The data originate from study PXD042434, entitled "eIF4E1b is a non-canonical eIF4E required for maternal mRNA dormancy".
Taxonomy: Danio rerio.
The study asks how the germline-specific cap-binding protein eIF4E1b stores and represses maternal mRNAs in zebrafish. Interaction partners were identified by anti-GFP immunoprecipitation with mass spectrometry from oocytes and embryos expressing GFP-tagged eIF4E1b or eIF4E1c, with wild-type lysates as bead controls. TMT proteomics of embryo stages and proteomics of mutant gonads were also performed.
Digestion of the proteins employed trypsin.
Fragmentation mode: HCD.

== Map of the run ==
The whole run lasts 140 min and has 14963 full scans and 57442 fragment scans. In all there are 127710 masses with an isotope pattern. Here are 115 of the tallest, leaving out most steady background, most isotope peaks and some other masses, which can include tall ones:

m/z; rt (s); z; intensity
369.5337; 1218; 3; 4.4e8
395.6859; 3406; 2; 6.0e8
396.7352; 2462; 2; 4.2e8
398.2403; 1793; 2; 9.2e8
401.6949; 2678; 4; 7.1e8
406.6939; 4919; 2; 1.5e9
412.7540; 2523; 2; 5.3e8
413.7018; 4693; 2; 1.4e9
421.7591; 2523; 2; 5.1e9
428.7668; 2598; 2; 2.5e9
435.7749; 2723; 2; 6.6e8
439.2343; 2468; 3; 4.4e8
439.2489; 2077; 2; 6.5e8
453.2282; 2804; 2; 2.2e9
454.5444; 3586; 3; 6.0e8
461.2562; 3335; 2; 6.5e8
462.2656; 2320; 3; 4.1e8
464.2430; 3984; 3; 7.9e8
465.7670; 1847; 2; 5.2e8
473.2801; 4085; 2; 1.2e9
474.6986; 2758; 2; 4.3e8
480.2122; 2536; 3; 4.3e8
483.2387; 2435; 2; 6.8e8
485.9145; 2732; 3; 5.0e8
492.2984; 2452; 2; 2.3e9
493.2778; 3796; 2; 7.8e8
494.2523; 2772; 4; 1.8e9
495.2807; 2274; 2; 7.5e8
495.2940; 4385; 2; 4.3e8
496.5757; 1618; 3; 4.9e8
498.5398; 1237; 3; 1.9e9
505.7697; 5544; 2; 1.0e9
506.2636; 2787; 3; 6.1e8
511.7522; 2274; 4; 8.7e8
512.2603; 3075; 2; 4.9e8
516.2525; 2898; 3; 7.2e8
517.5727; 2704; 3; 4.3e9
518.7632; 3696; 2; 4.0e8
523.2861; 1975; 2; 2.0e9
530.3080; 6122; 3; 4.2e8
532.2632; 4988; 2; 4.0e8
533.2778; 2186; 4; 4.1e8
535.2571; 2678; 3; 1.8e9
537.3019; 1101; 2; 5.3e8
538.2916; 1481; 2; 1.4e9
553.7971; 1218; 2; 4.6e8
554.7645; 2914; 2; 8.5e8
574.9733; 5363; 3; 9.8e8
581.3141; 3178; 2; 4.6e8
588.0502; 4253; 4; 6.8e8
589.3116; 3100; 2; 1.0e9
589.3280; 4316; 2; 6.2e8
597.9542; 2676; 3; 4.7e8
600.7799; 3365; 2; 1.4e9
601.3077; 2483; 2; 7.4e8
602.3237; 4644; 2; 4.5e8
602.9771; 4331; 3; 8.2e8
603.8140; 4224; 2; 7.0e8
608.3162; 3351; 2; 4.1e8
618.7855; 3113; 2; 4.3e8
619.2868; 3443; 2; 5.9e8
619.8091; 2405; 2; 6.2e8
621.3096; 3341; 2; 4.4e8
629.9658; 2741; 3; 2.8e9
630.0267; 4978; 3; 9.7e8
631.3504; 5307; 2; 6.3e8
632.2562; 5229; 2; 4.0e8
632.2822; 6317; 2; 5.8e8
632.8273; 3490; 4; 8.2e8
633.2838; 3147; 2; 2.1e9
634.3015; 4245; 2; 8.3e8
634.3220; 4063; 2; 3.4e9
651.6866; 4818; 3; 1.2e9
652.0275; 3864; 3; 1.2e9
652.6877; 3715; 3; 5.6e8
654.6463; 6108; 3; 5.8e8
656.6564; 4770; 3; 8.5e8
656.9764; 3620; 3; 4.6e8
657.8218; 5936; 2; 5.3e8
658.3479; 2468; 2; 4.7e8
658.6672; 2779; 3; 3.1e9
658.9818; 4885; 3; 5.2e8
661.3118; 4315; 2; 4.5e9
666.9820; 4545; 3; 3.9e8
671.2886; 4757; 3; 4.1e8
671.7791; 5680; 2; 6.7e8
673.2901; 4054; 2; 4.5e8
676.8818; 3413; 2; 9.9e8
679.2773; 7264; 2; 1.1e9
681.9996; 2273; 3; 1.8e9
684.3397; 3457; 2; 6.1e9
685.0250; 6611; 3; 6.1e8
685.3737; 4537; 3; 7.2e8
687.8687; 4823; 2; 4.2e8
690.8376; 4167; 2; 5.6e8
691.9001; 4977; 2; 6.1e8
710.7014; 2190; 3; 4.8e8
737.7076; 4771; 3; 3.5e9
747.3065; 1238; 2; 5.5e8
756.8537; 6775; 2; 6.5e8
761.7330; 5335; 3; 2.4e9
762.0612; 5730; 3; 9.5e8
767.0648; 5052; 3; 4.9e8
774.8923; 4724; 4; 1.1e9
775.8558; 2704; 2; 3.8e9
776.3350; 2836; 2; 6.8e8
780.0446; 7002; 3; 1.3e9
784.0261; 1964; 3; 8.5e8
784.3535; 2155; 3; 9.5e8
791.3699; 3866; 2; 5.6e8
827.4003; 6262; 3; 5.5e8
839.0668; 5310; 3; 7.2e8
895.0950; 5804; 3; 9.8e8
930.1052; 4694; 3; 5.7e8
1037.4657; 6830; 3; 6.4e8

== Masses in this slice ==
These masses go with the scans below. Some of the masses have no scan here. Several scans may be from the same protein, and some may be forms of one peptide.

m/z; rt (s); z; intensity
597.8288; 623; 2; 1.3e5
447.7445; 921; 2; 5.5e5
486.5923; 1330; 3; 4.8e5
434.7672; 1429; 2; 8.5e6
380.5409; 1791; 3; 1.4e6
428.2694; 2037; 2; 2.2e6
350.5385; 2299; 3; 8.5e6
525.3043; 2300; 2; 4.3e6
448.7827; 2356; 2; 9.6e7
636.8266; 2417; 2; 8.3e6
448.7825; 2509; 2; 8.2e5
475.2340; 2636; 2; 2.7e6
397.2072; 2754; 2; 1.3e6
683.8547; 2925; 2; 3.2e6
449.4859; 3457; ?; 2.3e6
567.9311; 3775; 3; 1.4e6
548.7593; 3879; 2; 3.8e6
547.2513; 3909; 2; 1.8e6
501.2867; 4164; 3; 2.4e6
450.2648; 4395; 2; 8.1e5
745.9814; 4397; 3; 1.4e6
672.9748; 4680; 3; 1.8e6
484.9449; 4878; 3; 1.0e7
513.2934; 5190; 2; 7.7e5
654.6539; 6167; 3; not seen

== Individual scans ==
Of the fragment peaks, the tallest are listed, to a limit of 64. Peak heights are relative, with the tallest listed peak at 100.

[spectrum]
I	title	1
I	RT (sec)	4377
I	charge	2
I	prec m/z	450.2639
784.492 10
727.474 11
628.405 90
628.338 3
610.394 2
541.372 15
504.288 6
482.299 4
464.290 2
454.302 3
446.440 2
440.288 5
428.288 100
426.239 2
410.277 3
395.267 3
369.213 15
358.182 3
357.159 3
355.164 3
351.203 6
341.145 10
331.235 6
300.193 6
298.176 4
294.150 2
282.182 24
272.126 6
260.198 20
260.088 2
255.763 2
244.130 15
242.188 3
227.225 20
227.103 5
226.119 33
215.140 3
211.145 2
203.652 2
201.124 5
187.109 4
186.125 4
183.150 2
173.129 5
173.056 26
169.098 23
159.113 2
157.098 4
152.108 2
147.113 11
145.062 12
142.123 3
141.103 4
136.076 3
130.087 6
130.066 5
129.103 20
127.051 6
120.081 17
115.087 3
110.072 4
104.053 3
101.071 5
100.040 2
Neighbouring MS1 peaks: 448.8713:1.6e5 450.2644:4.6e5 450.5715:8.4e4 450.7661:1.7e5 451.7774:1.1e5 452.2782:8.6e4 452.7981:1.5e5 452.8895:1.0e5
Best candidate: KDDPIALK
Match confidence: moderate, 80%
Other candidates: another sequence or form (very low, 20%)
Protein: Nucleolar MIF4G domain-containing protein 1 (nom1, Q1LY17), if the peptide is right
Assignments:
y1 +K 147.113
y2 +L 260.198
y3 +A 331.235
y5 +PI 541.372
b2 +KD 244.130
y1-H2O 129.103
y1-NH3 130.087
y2-H2O 242.188
b2-H2O 226.119
b2-NH3 227.103
b3-H2O 341.145

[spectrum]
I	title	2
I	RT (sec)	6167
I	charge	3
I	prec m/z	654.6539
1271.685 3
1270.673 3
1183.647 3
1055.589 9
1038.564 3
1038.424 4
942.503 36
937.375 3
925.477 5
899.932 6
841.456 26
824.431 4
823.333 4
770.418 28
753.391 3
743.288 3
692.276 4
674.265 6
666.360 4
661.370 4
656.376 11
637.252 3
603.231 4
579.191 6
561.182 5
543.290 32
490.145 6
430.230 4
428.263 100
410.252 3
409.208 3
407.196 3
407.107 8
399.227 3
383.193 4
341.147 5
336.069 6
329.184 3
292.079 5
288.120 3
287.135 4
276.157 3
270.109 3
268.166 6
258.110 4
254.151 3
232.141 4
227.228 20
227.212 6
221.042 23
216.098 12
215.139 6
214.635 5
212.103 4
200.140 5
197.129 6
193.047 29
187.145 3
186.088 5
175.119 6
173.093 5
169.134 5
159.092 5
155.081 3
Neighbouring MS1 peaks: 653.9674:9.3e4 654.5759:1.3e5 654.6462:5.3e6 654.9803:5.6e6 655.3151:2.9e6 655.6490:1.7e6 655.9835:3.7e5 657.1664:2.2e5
Best candidate: AC[+45.9877]ADATLSQITANIDPVGR
Match confidence: high, 90%
Other candidates: n/a
Protein: Guanine nucleotide-binding protein G(I)/G(S)/G(T) subunit beta-1 (gnb1, Q6PH57)
Assignments:
y1 +R 175.119
y2 +G 232.141
y4 +PV 428.263
y4(2+) 214.635
y5 +D 543.290
y6 +I 656.376
y7 +N 770.418
y8 +A 841.456
y9 +T 942.503
y10 +I 1055.589
y11 +Q 1183.647
y12 +S 1270.673
b2 +AC[+45.9877] 221.042
b3 +A 292.079
b4 +D 407.107
b6 +AT 579.191
b7 +L 692.276
y4-H2O 410.252
y7-NH3 753.391
y8-NH3 824.431
y9-NH3 925.477
y10-NH3 1038.564
b6-H2O 561.182
b7-H2O 674.265
a2 193.047
internal AT-H2O 155.081
internal PV-CO 169.134
internal AT 173.093
internal AN 186.088
internal TL-CO 187.145
internal PV 197.129
internal TL 215.139
internal SQ 216.098
internal PVG 254.151
internal ADA 258.110
internal DAT-H2O 270.109
internal TAN 287.135
internal DAT 288.120
internal LSQ 329.184
internal C[+45.9877]AD 336.069
internal TLSQ 430.230
y12 iso1 1271.685

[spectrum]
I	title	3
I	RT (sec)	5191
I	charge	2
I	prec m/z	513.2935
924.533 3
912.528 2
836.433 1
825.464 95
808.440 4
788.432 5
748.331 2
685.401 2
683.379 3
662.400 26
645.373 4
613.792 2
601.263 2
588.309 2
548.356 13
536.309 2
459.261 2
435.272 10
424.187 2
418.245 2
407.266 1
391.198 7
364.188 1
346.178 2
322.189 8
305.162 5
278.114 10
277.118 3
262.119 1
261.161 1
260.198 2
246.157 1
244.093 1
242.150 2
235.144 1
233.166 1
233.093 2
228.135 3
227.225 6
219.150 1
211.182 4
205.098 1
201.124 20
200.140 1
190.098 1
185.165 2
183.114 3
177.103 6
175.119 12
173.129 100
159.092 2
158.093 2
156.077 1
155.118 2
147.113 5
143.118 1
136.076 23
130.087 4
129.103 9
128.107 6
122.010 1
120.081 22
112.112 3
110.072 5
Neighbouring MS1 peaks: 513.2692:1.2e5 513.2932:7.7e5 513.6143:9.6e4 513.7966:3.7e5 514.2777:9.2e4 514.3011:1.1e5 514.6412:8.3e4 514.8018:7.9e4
Best candidate: TVYNLLFR
Match confidence: very high, 99%
Other candidates: n/a
Protein: Complex III subunit 9 (uqcr10, A0A0G2L2Q2)
Assignments:
y1 +R 175.119
y2 +F 322.189
y3 +L 435.272
y4 +L 548.356
y5 +N 662.400
y6 +Y 825.464
y7 +V 924.533
b2 +TV 201.124
b3 +Y 364.188
y1-NH3 158.093
y2-NH3 305.162
y3-NH3 418.245
y5-NH3 645.373
y6-NH3 808.440
b2-H2O 183.114
b3-H2O 346.178
a2 173.129
internal NL-CO 200.140
internal NL 228.135
internal LF-CO 233.166
internal LF 261.161
internal YN 278.114
internal YNL 391.198
imm. F 120.081
imm. Y 136.076

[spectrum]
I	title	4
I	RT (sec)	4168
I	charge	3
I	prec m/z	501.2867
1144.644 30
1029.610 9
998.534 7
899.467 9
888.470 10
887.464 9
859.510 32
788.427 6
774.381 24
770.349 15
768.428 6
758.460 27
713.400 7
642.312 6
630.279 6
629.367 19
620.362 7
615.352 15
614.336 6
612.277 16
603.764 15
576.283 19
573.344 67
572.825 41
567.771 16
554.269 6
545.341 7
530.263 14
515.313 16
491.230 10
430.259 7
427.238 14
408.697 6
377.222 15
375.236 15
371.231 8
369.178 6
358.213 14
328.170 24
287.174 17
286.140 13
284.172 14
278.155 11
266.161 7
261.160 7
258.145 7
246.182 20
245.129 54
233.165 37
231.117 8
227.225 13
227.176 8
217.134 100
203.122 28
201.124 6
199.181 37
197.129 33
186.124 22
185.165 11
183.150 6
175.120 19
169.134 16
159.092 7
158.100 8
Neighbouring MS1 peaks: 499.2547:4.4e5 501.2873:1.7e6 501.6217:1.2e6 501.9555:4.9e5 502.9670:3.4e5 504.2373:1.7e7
Best candidate: no peptide assigned

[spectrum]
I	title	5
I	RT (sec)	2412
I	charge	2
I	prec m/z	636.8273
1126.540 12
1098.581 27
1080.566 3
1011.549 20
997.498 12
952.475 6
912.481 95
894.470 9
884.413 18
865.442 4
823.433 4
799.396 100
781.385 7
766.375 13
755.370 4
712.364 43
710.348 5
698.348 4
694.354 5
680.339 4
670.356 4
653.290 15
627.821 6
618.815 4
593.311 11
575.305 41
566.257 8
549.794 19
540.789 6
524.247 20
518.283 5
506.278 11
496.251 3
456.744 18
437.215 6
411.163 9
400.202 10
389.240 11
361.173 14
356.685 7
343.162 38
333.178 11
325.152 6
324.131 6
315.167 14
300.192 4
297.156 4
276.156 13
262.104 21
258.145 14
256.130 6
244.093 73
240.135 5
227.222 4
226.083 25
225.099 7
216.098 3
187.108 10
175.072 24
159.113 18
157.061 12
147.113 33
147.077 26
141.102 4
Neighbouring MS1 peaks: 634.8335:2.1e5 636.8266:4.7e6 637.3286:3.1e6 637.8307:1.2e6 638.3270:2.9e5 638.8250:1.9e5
Best candidate: DINNQIGELEK
Match confidence: moderate, 75%
Other candidates: another sequence or form (very low, 25%)
Protein: FYVE and coiled-coil domain-containing protein 1 (fyco1a, A0AC58IMH5), if the peptide is right
Assignments:
y1 +K 147.113
y2 +E 276.156
y3 +L 389.240
y4 +E 518.283
y5 +G 575.305
b3 +DIN 343.162
b6 +NQI 698.348
b7 +G 755.370
b8 +E 884.413
b9 +L 997.498
b10 +E 1126.540
y2-H2O 258.145
y8-H2O 912.481
y8-H2O(2+) 456.744
b3-H2O 325.152
b6-H2O 680.339
a3 315.167
a6 670.356
precursor-H2O(2+) 627.821

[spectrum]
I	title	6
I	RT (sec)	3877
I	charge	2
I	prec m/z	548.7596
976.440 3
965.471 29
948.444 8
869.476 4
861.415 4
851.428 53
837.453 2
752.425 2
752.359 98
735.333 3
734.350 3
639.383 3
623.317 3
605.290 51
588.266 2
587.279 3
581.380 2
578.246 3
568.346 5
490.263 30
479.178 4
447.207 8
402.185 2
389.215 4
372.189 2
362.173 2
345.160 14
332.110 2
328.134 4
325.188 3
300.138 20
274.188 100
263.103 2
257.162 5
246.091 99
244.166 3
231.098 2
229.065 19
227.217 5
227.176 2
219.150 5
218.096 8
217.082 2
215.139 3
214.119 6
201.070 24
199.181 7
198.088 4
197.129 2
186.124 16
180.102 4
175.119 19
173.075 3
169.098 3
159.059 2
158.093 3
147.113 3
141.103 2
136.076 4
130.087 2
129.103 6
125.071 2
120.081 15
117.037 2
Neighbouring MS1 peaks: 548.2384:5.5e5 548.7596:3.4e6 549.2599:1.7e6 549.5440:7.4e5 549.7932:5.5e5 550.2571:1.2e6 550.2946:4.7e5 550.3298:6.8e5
Best candidate: MNVFDTDVR
Match confidence: very high, 99%
Other candidates: n/a
Protein: Calcium-transporting ATPase (atp2a2a, A0A8M2BEU8)
Assignments:
y1 +R 175.119
y2 +V 274.188
y3 +D 389.215
y4 +T 490.263
y5 +D 605.290
y6 +F 752.359
y7 +V 851.428
y8 +N 965.471
b2 +MN 246.091
b3 +V 345.160
y1-NH3 158.093
y2-NH3 257.162
y3-NH3 372.189
y5-H2O 587.279
y5-NH3 588.266
y6-H2O 734.350
y6-NH3 735.333
y8-NH3 948.444
b2-NH3 229.065
b3-NH3 328.134
a2 218.096
internal NV-CO 186.124
internal NV 214.119
internal DT 217.082
internal FD 263.103
internal DTD 332.110
internal VFD 362.173
internal FDTD 479.178
imm. F 120.081

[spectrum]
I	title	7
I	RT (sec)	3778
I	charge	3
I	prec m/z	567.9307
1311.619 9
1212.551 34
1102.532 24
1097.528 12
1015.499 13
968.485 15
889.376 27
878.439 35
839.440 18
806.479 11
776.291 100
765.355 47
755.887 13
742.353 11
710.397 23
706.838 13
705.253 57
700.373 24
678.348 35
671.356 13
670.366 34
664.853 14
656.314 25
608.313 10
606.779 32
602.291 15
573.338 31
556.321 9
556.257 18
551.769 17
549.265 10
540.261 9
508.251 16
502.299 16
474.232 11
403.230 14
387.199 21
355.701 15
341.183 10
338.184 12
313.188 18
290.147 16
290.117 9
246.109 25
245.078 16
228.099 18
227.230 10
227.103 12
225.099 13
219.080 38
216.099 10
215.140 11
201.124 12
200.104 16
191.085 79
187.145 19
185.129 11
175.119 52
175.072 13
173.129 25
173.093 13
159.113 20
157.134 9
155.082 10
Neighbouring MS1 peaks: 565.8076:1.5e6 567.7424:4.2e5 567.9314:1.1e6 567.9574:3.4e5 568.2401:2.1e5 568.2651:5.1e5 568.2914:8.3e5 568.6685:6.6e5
Best candidate: SMATVDEEEHAVLDR
Match confidence: very high, 99%
Other candidates: n/a
Protein: NudC domain-containing protein 3 (nudcd3, Q6NZR9)
Assignments:
y1 +R 175.119
y2 +D 290.147
y3 +L 403.230
y4 +V 502.299
y5 +A 573.338
y6 +H 710.397
y6(2+) 355.701
y7 +E 839.440
y8 +E 968.485
y9 +E 1097.528
y9(2+) 549.265
y10 +D 1212.551
y10(2+) 606.779
y11 +V 1311.619
y11(2+) 656.314
y12(2+) +T 706.838
y13(2+) +A 742.353
b2 +SM 219.080
b3 +A 290.117
y9-H2O(2+) 540.261
a2 191.085

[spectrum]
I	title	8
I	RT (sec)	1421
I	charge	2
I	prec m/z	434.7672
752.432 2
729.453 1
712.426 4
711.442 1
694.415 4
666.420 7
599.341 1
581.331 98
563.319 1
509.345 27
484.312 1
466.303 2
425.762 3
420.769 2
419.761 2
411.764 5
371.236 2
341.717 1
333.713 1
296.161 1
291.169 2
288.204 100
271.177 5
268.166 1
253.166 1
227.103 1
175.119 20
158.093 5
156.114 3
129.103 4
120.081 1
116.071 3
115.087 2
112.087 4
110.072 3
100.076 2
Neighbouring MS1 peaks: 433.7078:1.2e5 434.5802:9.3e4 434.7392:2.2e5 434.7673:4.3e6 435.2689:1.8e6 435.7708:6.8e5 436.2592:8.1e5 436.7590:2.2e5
Best candidate: VGVLPDLR
Match confidence: very low, 30%
Other candidates: another sequence or form (moderate, 70%)
Protein: GAS2-like protein 1 (gas2l1, F1Q515), if the peptide is right
Assignments:
y1 +R 175.119
y2 +L 288.204
b5 466.303
b6 +D 581.331
b7 +L 694.415
y1-NH3 158.093
y2-NH3 271.177
y7-NH3 752.432
b6-H2O 563.319
a2 129.103
a7 666.420
precursor-H2O(2+) 425.762
imm. R-NH3 112.087

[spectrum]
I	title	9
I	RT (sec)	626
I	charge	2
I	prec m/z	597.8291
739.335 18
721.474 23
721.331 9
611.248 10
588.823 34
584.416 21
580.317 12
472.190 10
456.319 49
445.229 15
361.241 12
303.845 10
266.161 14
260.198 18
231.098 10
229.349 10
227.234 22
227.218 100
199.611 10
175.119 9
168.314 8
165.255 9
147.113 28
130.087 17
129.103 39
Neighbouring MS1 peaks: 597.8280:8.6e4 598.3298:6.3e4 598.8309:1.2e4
Best candidate: EENTHKPVLK
Match confidence: very high, 99%
Other candidates: n/a
Protein: Nucleolar MIF4G domain-containing protein 1 (nom1, Q1LY17)
Assignments:
y1 +K 147.113
y2 +L 260.198
y4 +PV 456.319
y5 +K 584.416
y6 +H 721.474
y6(2+) 361.241
b5 611.248
b6 +K 739.335
y1-H2O 129.103
y1-NH3 130.087
b6-H2O 721.331
a2 231.098
precursor-H2O(2+) 588.823
internal HK 266.161

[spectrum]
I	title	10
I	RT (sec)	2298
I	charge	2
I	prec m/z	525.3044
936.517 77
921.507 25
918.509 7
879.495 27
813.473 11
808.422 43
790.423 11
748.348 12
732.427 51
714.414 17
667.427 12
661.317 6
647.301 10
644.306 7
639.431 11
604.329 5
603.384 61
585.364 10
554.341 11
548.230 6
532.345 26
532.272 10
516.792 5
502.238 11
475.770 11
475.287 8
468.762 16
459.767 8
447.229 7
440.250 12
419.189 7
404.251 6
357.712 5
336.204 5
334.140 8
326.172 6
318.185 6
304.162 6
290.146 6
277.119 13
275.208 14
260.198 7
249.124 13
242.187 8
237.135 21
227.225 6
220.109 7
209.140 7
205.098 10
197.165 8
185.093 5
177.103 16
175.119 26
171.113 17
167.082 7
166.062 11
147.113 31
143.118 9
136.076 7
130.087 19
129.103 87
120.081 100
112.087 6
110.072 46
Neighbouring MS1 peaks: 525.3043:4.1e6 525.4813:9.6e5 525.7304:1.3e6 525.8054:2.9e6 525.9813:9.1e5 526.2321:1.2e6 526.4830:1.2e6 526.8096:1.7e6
Best candidate: VHVEPDIIK
Match confidence: high, 90%
Other candidates: n/a
Protein: NudC domain-containing protein 3 (nudcd3, Q6NZR9)
Assignments:
y1 +K 147.113
y2 +I 260.198
y5 +PDI 585.364
y7 +VE 813.473
y8(2+) +H 475.770
b2 +VH 237.135
b3 +V 336.204
y1-H2O 129.103
y1-NH3 130.087
y2-H2O 242.187
a2 209.140
precursor-NH3(2+) 516.792
imm. H 110.072
Another precursor seems to contribute: NKHEAMITDLEDR, charge 3, m/z 524.59; its peaks: y1 175.119, y2 290.146, y3 419.189, y4 532.272, y5 647.301, y6 748.348

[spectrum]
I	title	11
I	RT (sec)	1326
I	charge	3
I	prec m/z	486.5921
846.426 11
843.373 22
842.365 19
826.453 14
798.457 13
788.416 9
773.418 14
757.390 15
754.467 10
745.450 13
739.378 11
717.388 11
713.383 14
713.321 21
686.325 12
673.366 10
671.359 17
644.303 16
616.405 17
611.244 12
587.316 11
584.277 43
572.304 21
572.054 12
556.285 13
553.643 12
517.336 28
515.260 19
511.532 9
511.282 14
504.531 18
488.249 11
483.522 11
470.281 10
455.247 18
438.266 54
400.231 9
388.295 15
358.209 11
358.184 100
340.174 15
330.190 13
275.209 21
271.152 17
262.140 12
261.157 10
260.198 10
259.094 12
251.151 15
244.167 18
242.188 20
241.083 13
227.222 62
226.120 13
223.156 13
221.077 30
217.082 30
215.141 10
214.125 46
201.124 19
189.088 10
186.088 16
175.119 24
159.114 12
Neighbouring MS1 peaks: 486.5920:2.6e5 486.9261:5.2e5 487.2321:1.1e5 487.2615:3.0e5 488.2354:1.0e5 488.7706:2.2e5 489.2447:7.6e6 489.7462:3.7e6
Best candidate: RNSPEEEVELKK
Match confidence: very high, 99%
Other candidates: n/a
Protein: BAG family molecular chaperone regulator 1 (bag1, A5PLC6)
Assignments:
y2 +KK 275.209
y3 +L 388.295
y4 +E 517.336
y5 +V 616.405
y6 +E 745.450
b2 +RN 271.152
b3 +S 358.184
b5 +PE 584.277
b6 +E 713.321
b7 +E 842.365
b3-H2O 340.174
a3 330.190
a5 556.285

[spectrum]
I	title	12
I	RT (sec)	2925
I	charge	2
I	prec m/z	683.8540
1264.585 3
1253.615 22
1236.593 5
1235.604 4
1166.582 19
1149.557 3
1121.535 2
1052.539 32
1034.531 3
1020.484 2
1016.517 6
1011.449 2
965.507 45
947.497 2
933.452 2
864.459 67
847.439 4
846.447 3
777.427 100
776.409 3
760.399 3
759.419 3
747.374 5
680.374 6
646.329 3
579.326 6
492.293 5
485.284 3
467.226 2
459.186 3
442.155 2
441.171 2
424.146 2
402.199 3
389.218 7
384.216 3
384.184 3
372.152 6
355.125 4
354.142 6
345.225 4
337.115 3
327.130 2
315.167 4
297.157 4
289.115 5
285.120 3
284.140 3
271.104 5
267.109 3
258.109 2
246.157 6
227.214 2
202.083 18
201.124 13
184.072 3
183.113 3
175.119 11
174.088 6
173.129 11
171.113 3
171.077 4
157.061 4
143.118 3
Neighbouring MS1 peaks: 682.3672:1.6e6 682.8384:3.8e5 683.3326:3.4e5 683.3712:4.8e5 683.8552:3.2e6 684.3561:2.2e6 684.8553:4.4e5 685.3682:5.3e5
Best candidate: no confident match

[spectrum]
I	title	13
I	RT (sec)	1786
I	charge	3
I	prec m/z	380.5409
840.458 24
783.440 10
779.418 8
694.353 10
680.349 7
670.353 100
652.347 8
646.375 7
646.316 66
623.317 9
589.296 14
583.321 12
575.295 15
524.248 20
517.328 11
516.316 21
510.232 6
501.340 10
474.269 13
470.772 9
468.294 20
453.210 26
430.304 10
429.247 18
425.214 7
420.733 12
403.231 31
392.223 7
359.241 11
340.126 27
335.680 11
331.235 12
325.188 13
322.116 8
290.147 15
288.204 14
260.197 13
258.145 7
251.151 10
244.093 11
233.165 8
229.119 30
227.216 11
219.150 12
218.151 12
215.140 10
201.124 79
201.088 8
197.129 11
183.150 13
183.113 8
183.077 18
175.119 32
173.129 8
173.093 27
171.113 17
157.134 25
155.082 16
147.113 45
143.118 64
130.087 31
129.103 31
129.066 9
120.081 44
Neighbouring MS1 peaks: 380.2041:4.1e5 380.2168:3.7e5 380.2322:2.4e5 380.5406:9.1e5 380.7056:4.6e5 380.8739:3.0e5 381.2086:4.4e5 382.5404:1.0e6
Best candidate: VEAGISDHLAK
Match confidence: very high, 99%
Other candidates: n/a
Protein: BAG family molecular chaperone regulator 1 (bag1, A5PLC6)
Assignments:
y1 +K 147.113
y2 +A 218.151
y3 +L 331.235
y4 +H 468.294
y5 +D 583.321
y6 +S 670.353
y6(2+) 335.680
y7 +I 783.440
y7(2+) 392.223
y8 +G 840.458
y8(2+) 420.733
b2 +VE 229.119
y1-H2O 129.103
y1-NH3 130.087
y6-H2O 652.347
a2 201.124
internal GIS 258.145
internal SDH-H2O 322.116
internal SDH 340.126
internal ISDH 453.210

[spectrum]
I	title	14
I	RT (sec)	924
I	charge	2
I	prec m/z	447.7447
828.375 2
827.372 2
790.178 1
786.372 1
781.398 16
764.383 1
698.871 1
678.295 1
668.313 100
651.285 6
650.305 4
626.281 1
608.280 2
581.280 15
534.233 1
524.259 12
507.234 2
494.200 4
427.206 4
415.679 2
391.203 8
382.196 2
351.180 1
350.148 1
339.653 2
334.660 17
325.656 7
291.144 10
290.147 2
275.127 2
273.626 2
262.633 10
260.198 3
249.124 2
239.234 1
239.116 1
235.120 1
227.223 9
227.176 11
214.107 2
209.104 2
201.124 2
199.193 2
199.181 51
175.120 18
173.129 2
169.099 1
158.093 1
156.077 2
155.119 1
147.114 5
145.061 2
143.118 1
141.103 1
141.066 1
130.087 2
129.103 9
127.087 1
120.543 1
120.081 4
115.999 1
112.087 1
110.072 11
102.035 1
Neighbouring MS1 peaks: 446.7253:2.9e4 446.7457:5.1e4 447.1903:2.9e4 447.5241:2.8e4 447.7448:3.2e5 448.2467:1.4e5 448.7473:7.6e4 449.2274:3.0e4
Best candidate: LLSGPHDR
Match confidence: very high, 99%
Other candidates: n/a
Protein: NudC domain-containing protein 3 (nudcd3, Q6NZR9)
Assignments:
y1 +R 175.120
y2 +D 290.147
y3 +H 427.206
y4 +P 524.259
y4(2+) 262.633
y5 +G 581.280
y5(2+) 291.144
y6 +S 668.313
y6(2+) 334.660
y7 +L 781.398
y7(2+) 391.203
b2 +LL 227.176
y1-NH3 158.093
y4-NH3 507.234
y6-H2O 650.305
y6-NH3 651.285
y6-H2O(2+) 325.656
y7-H2O(2+) 382.196
a2 199.181
internal SG 145.061
internal LS-CO 173.129
internal LS 201.124
internal PH 235.120
internal PHD 350.148
imm. H 110.072
imm. R-NH3 112.087

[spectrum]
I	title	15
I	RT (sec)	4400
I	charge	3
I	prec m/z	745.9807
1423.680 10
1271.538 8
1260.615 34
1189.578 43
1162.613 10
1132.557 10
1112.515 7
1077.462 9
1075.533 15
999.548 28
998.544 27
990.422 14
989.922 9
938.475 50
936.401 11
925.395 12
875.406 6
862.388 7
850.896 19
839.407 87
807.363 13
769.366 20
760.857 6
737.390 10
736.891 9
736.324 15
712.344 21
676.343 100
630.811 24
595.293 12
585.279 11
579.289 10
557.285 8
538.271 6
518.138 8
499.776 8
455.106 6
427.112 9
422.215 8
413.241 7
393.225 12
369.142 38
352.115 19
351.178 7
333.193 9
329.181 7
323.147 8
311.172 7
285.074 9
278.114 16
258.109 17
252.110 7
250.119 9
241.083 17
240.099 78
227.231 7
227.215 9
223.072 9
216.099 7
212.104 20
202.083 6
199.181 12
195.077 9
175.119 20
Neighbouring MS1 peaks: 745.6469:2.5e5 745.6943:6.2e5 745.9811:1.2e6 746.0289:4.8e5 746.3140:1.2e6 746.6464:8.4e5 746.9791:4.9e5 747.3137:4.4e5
Best candidate: EQEC[+45.9877]YNYAGGHVYPGEAFR
Match confidence: high, 90%
Other candidates: n/a
Protein: thioredoxin-dependent peroxiredoxin (prdx4, A3KP44)
Assignments:
y1 +R 175.119
y3 +AF 393.225
y5 +GE 579.289
y6 +P 676.343
y7 +Y 839.407
y8 +V 938.475
y9 +H 1075.533
y9(2+) 538.271
y10 +G 1132.557
y11 +G 1189.578
y11(2+) 595.293
y12 +A 1260.615
y12(2+) 630.811
y13 +Y 1423.680
y13(2+) 712.344
y14(2+) +N 769.366
y15(2+) +Y 850.896
y16(2+) +C[+45.9877] 925.395
y17(2+) +E 989.922
b2 +EQ 258.109
y14-NH3(2+) 760.857
b2-H2O 240.099
b2-NH3 241.083
b3-H2O 369.142
b4-H2O 518.138
internal YN-CO 250.119
internal GGH 252.110
internal YN 278.114
internal AGGH 323.147
internal GGHV 351.178
internal C[+45.9877]YN 427.112
y17(2+) iso1 990.422

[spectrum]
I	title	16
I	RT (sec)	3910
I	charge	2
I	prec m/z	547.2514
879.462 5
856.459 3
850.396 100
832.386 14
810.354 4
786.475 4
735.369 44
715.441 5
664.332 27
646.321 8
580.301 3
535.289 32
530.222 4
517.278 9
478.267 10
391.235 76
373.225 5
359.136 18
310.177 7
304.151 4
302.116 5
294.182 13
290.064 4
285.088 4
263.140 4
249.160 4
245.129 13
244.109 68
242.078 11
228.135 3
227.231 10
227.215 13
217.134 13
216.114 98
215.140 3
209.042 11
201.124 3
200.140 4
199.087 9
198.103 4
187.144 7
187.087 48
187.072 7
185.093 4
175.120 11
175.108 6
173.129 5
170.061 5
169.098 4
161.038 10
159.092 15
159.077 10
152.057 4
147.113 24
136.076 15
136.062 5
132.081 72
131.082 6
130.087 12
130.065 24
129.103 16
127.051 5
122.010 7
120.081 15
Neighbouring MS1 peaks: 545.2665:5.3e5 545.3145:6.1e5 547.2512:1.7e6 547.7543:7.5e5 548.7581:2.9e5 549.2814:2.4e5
Best candidate: GWDAEGSPFK
Match confidence: very high, 99%
Other candidates: n/a
Protein: NudC domain-containing protein 3 (nudcd3, Q6NZR9)
Assignments:
y1 +K 147.113
y2 +F 294.182
y3 +P 391.235
y4 +S 478.267
y5 +G 535.289
y6 +E 664.332
y7 +A 735.369
y8 +D 850.396
b2 +GW 244.109
b3 +D 359.136
y1-H2O 129.103
y1-NH3 130.087
y3-H2O 373.225
y5-H2O 517.278
y6-H2O 646.321
y8-H2O 832.386
a2 216.114
internal DA-CO 159.077
internal SP 185.093
internal DA 187.072
internal PF-CO 217.134
internal PF 245.129
internal WD 302.116
imm. F 120.081
imm. W 159.092

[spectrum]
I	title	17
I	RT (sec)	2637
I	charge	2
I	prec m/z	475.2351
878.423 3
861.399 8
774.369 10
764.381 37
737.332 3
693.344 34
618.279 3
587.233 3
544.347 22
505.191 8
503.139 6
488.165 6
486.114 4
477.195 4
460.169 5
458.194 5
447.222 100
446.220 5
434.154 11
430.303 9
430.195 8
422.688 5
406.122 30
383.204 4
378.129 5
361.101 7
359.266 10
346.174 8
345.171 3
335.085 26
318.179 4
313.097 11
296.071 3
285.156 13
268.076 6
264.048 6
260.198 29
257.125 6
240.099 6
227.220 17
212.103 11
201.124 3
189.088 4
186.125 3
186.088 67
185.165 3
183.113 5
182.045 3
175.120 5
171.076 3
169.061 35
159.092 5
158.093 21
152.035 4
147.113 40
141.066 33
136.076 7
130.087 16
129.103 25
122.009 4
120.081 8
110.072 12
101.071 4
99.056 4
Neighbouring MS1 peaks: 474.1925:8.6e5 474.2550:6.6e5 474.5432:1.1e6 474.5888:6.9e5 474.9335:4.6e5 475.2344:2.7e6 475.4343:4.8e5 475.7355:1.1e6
Best candidate: ANAC[+45.9877]NAVIK
Match confidence: high, 90%
Other candidates: n/a
Protein: Calcium-transporting ATPase (atp2a2a, A0A8M2BEU8)
Assignments:
y1 +K 147.113
y2 +I 260.198
y3 +V 359.266
y4 +A 430.303
y5 +N 544.347
y6 +C[+45.9877] 693.344
y7 +A 764.381
y8 +N 878.423
b2 +AN 186.088
b3 +A 257.125
b4 +C[+45.9877] 406.122
y1-H2O 129.103
y1-NH3 130.087
y8-NH3 861.399
b2-NH3 169.061
b3-NH3 240.099
b5-NH3 503.139
a2 158.093
a4 378.129
internal C[+45.9877]N 264.048
internal NAV 285.156
internal NAC[+45.9877] 335.085
internal C[+45.9877]NAV 434.154

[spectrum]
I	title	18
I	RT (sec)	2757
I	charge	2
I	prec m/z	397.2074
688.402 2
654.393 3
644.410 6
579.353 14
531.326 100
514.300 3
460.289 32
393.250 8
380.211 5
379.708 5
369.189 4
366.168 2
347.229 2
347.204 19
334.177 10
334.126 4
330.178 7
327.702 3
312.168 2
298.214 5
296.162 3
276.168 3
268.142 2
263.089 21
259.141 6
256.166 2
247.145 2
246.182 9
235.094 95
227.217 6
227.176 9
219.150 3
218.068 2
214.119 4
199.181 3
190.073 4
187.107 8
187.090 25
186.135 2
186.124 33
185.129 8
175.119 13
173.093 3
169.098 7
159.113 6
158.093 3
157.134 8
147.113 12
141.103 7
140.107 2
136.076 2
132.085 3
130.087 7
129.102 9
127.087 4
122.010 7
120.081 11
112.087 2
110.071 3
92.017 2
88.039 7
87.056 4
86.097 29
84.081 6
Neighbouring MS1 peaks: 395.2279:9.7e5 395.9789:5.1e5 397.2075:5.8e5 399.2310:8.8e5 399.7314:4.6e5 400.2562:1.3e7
Best candidate: C[+45.9877]LALATR
Match confidence: high, 90%
Other candidates: n/a
Protein: Calcium-transporting ATPase (atp2a2a, A0A8M2BEU8)
Assignments:
y1 +R 175.119
y2 +T 276.168
y3 +A 347.204
y4 +L 460.289
y5 +A 531.326
y6 +L 644.410
b2 +C[+45.9877]L 263.089
b3 +A 334.126
y1-NH3 158.093
y2-NH3 259.141
y3-NH3 330.178
y5-NH3 514.300
a1 122.010
a2 235.094
internal LA-CO 157.134
internal AT 173.093
internal LA 185.129
internal ALA 256.166
internal LAL 298.214
imm. L/I 86.097
imm. R-NH3 112.087
internal LA iso1 186.135

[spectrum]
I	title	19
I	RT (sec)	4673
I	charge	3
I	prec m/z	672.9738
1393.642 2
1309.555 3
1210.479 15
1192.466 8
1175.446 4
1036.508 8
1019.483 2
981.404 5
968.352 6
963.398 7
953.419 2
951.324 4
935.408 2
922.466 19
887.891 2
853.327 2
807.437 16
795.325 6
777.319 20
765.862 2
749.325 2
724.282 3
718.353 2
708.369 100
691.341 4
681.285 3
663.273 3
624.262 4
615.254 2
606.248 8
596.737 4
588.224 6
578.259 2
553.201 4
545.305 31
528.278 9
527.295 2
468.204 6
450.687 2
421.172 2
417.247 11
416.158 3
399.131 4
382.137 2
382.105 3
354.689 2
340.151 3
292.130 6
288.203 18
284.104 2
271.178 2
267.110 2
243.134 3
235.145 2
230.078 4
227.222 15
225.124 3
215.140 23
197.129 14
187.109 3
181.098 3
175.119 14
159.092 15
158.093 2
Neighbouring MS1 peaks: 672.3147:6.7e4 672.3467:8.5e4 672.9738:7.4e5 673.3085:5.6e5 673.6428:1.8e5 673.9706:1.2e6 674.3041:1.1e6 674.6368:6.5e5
Best candidate: EIDEHGNWNDVYQEIR
Match confidence: very high, 99%
Other candidates: n/a
Protein: protein-tyrosine-phosphatase (ptpn1, Q7ZWI6)
Assignments:
y1 +R 175.119
y2 +I 288.203
y3 +E 417.247
y4 +Q 545.305
y5 +Y 708.369
y5(2+) 354.689
y6 +V 807.437
y7 +D 922.466
y8 +N 1036.508
y11 +GNW 1393.642
y12(2+) +H 765.862
y14(2+) +DE 887.891
b2 +EI 243.134
b5 +DEH 624.262
b6 +G 681.285
b7 +N 795.325
b8 +W 981.404
b10 +ND 1210.479
b11 +V 1309.555
y1-NH3 158.093
y2-NH3 271.178
y4-H2O 527.295
y4-NH3 528.278
y5-NH3 691.341
y8-NH3 1019.483
b2-H2O 225.124
b3-H2O 340.151
b5-H2O 606.248
b6-H2O 663.273
b7-H2O 777.319
b8-H2O 963.398
b10-H2O 1192.466
b10-H2O(2+) 596.737
a2 215.140
internal ND 230.078
internal EH 267.110
internal YQ 292.130
internal DEH 382.137
internal WND 416.158
internal YQE 421.172
imm. W 159.092

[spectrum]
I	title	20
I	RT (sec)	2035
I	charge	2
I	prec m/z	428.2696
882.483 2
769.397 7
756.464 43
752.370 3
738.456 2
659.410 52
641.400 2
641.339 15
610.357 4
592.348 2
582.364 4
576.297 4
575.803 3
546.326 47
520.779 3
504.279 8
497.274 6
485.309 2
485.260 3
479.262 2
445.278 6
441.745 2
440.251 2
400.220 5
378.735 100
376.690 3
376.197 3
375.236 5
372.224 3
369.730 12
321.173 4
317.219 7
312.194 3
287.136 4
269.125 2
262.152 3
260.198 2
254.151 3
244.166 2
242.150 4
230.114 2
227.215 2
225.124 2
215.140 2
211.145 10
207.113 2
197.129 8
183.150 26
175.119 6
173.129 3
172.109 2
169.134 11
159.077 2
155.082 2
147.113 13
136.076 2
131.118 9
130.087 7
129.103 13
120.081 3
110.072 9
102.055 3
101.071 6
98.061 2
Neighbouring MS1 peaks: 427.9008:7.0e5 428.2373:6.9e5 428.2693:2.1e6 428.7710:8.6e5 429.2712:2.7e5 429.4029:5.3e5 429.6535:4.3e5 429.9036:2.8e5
Best candidate: VPLTQGIK
Match confidence: very high, 99%
Other candidates: n/a
Protein: Calcium-transporting ATPase (atp2a2a, A0A8M2BEU8)
Assignments:
y1 +K 147.113
y2 +I 260.198
y3 +G 317.219
y4 +Q 445.278
y5 +T 546.326
y6 +L 659.410
y7 +P 756.464
y7(2+) 378.735
b2 +VP 197.129
y1-H2O 129.103
y1-NH3 130.087
y6-H2O 641.400
y7-H2O 738.456
y7-H2O(2+) 369.730
a2 169.134
internal PL-CO 183.150
internal PL 211.145
internal LT 215.140
internal TQ 230.114
internal TQG-H2O 269.125
internal TQG 287.136
internal PLT 312.194
internal PLTQ 440.251
internal PLTQG 497.274
internal PLTQGI 610.357
imm. Q 101.071
Another precursor seems to contribute: IQASLQHEISR, charge 3, m/z 427.90; its peaks: y1 175.119, b2 242.150, y2 262.152, y3 375.236, b4 400.220, y4 504.279, y5 641.339, y6 769.397, y7 882.483

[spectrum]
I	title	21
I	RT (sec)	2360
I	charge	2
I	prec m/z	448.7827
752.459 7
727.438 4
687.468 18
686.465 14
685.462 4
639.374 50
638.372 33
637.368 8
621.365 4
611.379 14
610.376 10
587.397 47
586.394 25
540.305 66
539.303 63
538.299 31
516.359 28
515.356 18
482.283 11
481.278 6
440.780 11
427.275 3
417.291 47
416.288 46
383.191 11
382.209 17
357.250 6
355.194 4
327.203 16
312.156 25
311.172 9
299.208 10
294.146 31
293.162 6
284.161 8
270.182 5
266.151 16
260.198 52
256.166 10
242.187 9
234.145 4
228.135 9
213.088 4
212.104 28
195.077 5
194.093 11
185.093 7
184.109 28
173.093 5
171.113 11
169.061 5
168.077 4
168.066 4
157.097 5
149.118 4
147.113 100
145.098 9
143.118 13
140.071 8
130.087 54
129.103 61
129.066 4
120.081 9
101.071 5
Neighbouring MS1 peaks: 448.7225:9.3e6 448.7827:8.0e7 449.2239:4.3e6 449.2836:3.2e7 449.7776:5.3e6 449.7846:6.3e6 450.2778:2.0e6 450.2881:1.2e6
Best candidate: no reliable match

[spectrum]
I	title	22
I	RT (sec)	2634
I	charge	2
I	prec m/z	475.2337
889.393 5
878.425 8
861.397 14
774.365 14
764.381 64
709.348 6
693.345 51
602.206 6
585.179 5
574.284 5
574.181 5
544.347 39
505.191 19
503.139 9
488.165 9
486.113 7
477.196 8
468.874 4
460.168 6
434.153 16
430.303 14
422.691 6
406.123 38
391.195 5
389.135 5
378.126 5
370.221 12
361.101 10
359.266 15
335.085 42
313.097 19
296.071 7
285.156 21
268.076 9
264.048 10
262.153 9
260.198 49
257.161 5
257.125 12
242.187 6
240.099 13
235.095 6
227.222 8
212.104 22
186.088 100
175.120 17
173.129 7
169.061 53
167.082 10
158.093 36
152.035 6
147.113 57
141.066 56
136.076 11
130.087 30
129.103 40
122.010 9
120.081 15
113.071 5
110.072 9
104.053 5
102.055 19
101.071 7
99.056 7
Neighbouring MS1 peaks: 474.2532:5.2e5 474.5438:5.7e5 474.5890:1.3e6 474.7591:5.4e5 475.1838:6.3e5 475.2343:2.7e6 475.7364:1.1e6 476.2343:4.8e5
Same precursor as scan 17 and at about the same time. The peaks in common include that scan's y1, y2, y3, y4, y5, y6, y7 and y8.
Best candidate: ANAC[+45.9877]NAVIK
Match confidence: high, 90%
Other candidates: n/a
Protein: Calcium-transporting ATPase (atp2a2a, A0A8M2BEU8)
Assignments:
y1 +K 147.113
y2 +I 260.198
y3 +V 359.266
y4 +A 430.303
y5 +N 544.347
y6 +C[+45.9877] 693.345
y7 +A 764.381
y8 +N 878.425
b2 +AN 186.088
b3 +A 257.125
b4 +C[+45.9877] 406.123
y1-H2O 129.103
y1-NH3 130.087
y2-H2O 242.187
y8-NH3 861.397
b2-NH3 169.061
b3-NH3 240.099
b5-NH3 503.139
b6-NH3 574.181
a2 158.093
a4 378.126
internal C[+45.9877]N 264.048
internal NAV 285.156
internal NAC[+45.9877] 335.085
internal C[+45.9877]NAV 434.153

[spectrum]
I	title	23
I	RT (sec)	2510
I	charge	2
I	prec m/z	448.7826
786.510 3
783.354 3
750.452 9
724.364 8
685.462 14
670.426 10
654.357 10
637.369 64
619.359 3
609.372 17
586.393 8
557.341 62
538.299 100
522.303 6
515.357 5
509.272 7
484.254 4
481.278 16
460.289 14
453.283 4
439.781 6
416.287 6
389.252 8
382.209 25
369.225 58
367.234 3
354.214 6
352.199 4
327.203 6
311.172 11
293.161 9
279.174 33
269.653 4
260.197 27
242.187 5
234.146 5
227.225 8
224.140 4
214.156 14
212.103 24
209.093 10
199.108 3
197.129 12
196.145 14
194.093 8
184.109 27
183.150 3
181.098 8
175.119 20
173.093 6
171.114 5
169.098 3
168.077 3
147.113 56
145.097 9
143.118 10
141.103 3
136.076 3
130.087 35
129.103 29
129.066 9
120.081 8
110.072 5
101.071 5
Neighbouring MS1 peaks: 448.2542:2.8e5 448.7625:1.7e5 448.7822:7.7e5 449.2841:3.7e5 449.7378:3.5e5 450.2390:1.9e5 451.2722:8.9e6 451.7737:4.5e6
Best candidate: unknown

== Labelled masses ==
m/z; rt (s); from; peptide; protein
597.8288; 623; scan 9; EENTHKPVLK; nom1
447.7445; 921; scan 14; LLSGPHDR; nudcd3
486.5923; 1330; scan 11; RNSPEEEVELKK; bag1
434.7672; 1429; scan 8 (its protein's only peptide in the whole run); VGVLPDLR (only a guess); gas2l1, if the peptide is right (rests on one peptide)
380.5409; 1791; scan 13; VEAGISDHLAK; bag1
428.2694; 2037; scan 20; VPLTQGIK; atp2a2a
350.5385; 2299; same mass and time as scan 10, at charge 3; VHVEPDIIK; nudcd3
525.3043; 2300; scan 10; VHVEPDIIK; nudcd3
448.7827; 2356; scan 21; unknown; -
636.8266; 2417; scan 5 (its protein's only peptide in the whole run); DINNQIGELEK (uncertain); fyco1a, if the peptide is right (rests on one peptide)
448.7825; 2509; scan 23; unknown; -
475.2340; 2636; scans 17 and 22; ANAC[+45.9877]NAVIK; atp2a2a
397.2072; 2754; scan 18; C[+45.9877]LALATR; atp2a2a
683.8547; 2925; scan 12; unknown; -
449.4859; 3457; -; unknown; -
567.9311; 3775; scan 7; SMATVDEEEHAVLDR; nudcd3
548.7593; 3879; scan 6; MNVFDTDVR; atp2a2a
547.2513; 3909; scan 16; GWDAEGSPFK; nudcd3
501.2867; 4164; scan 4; unknown; -
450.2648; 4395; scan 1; KDDPIALK (uncertain); nom1, if the peptide is right
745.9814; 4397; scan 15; EQEC[+45.9877]YNYAGGHVYPGEAFR; prdx4
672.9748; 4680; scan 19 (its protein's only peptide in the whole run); EIDEHGNWNDVYQEIR; ptpn1 (rests on one peptide)
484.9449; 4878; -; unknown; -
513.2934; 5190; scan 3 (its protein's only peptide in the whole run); TVYNLLFR; uqcr10 (rests on one peptide)
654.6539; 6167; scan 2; AC[+45.9877]ADATLSQITANIDPVGR; gnb1

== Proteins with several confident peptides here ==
- Scans 6, 17, 18, 20 and 22: 4 peptides of Calcium-transporting ATPase (atp2a2a, A0A8M2BEU8). These scans cover residues 452-460, 468-476, 533-540 and 559-565 of its 1042 residues.
- Scans 7, 10, 14 and 16: 4 peptides of NudC domain-containing protein 3 (nudcd3, Q6NZR9). These scans cover residues 45-52, 186-194, 276-290 and 317-326 of its 344 residues.
- Scans 11 and 13: 2 peptides of BAG family molecular chaperone regulator 1 (bag1, A5PLC6). These scans cover residues 82-93 and 186-196 of its 206 residues.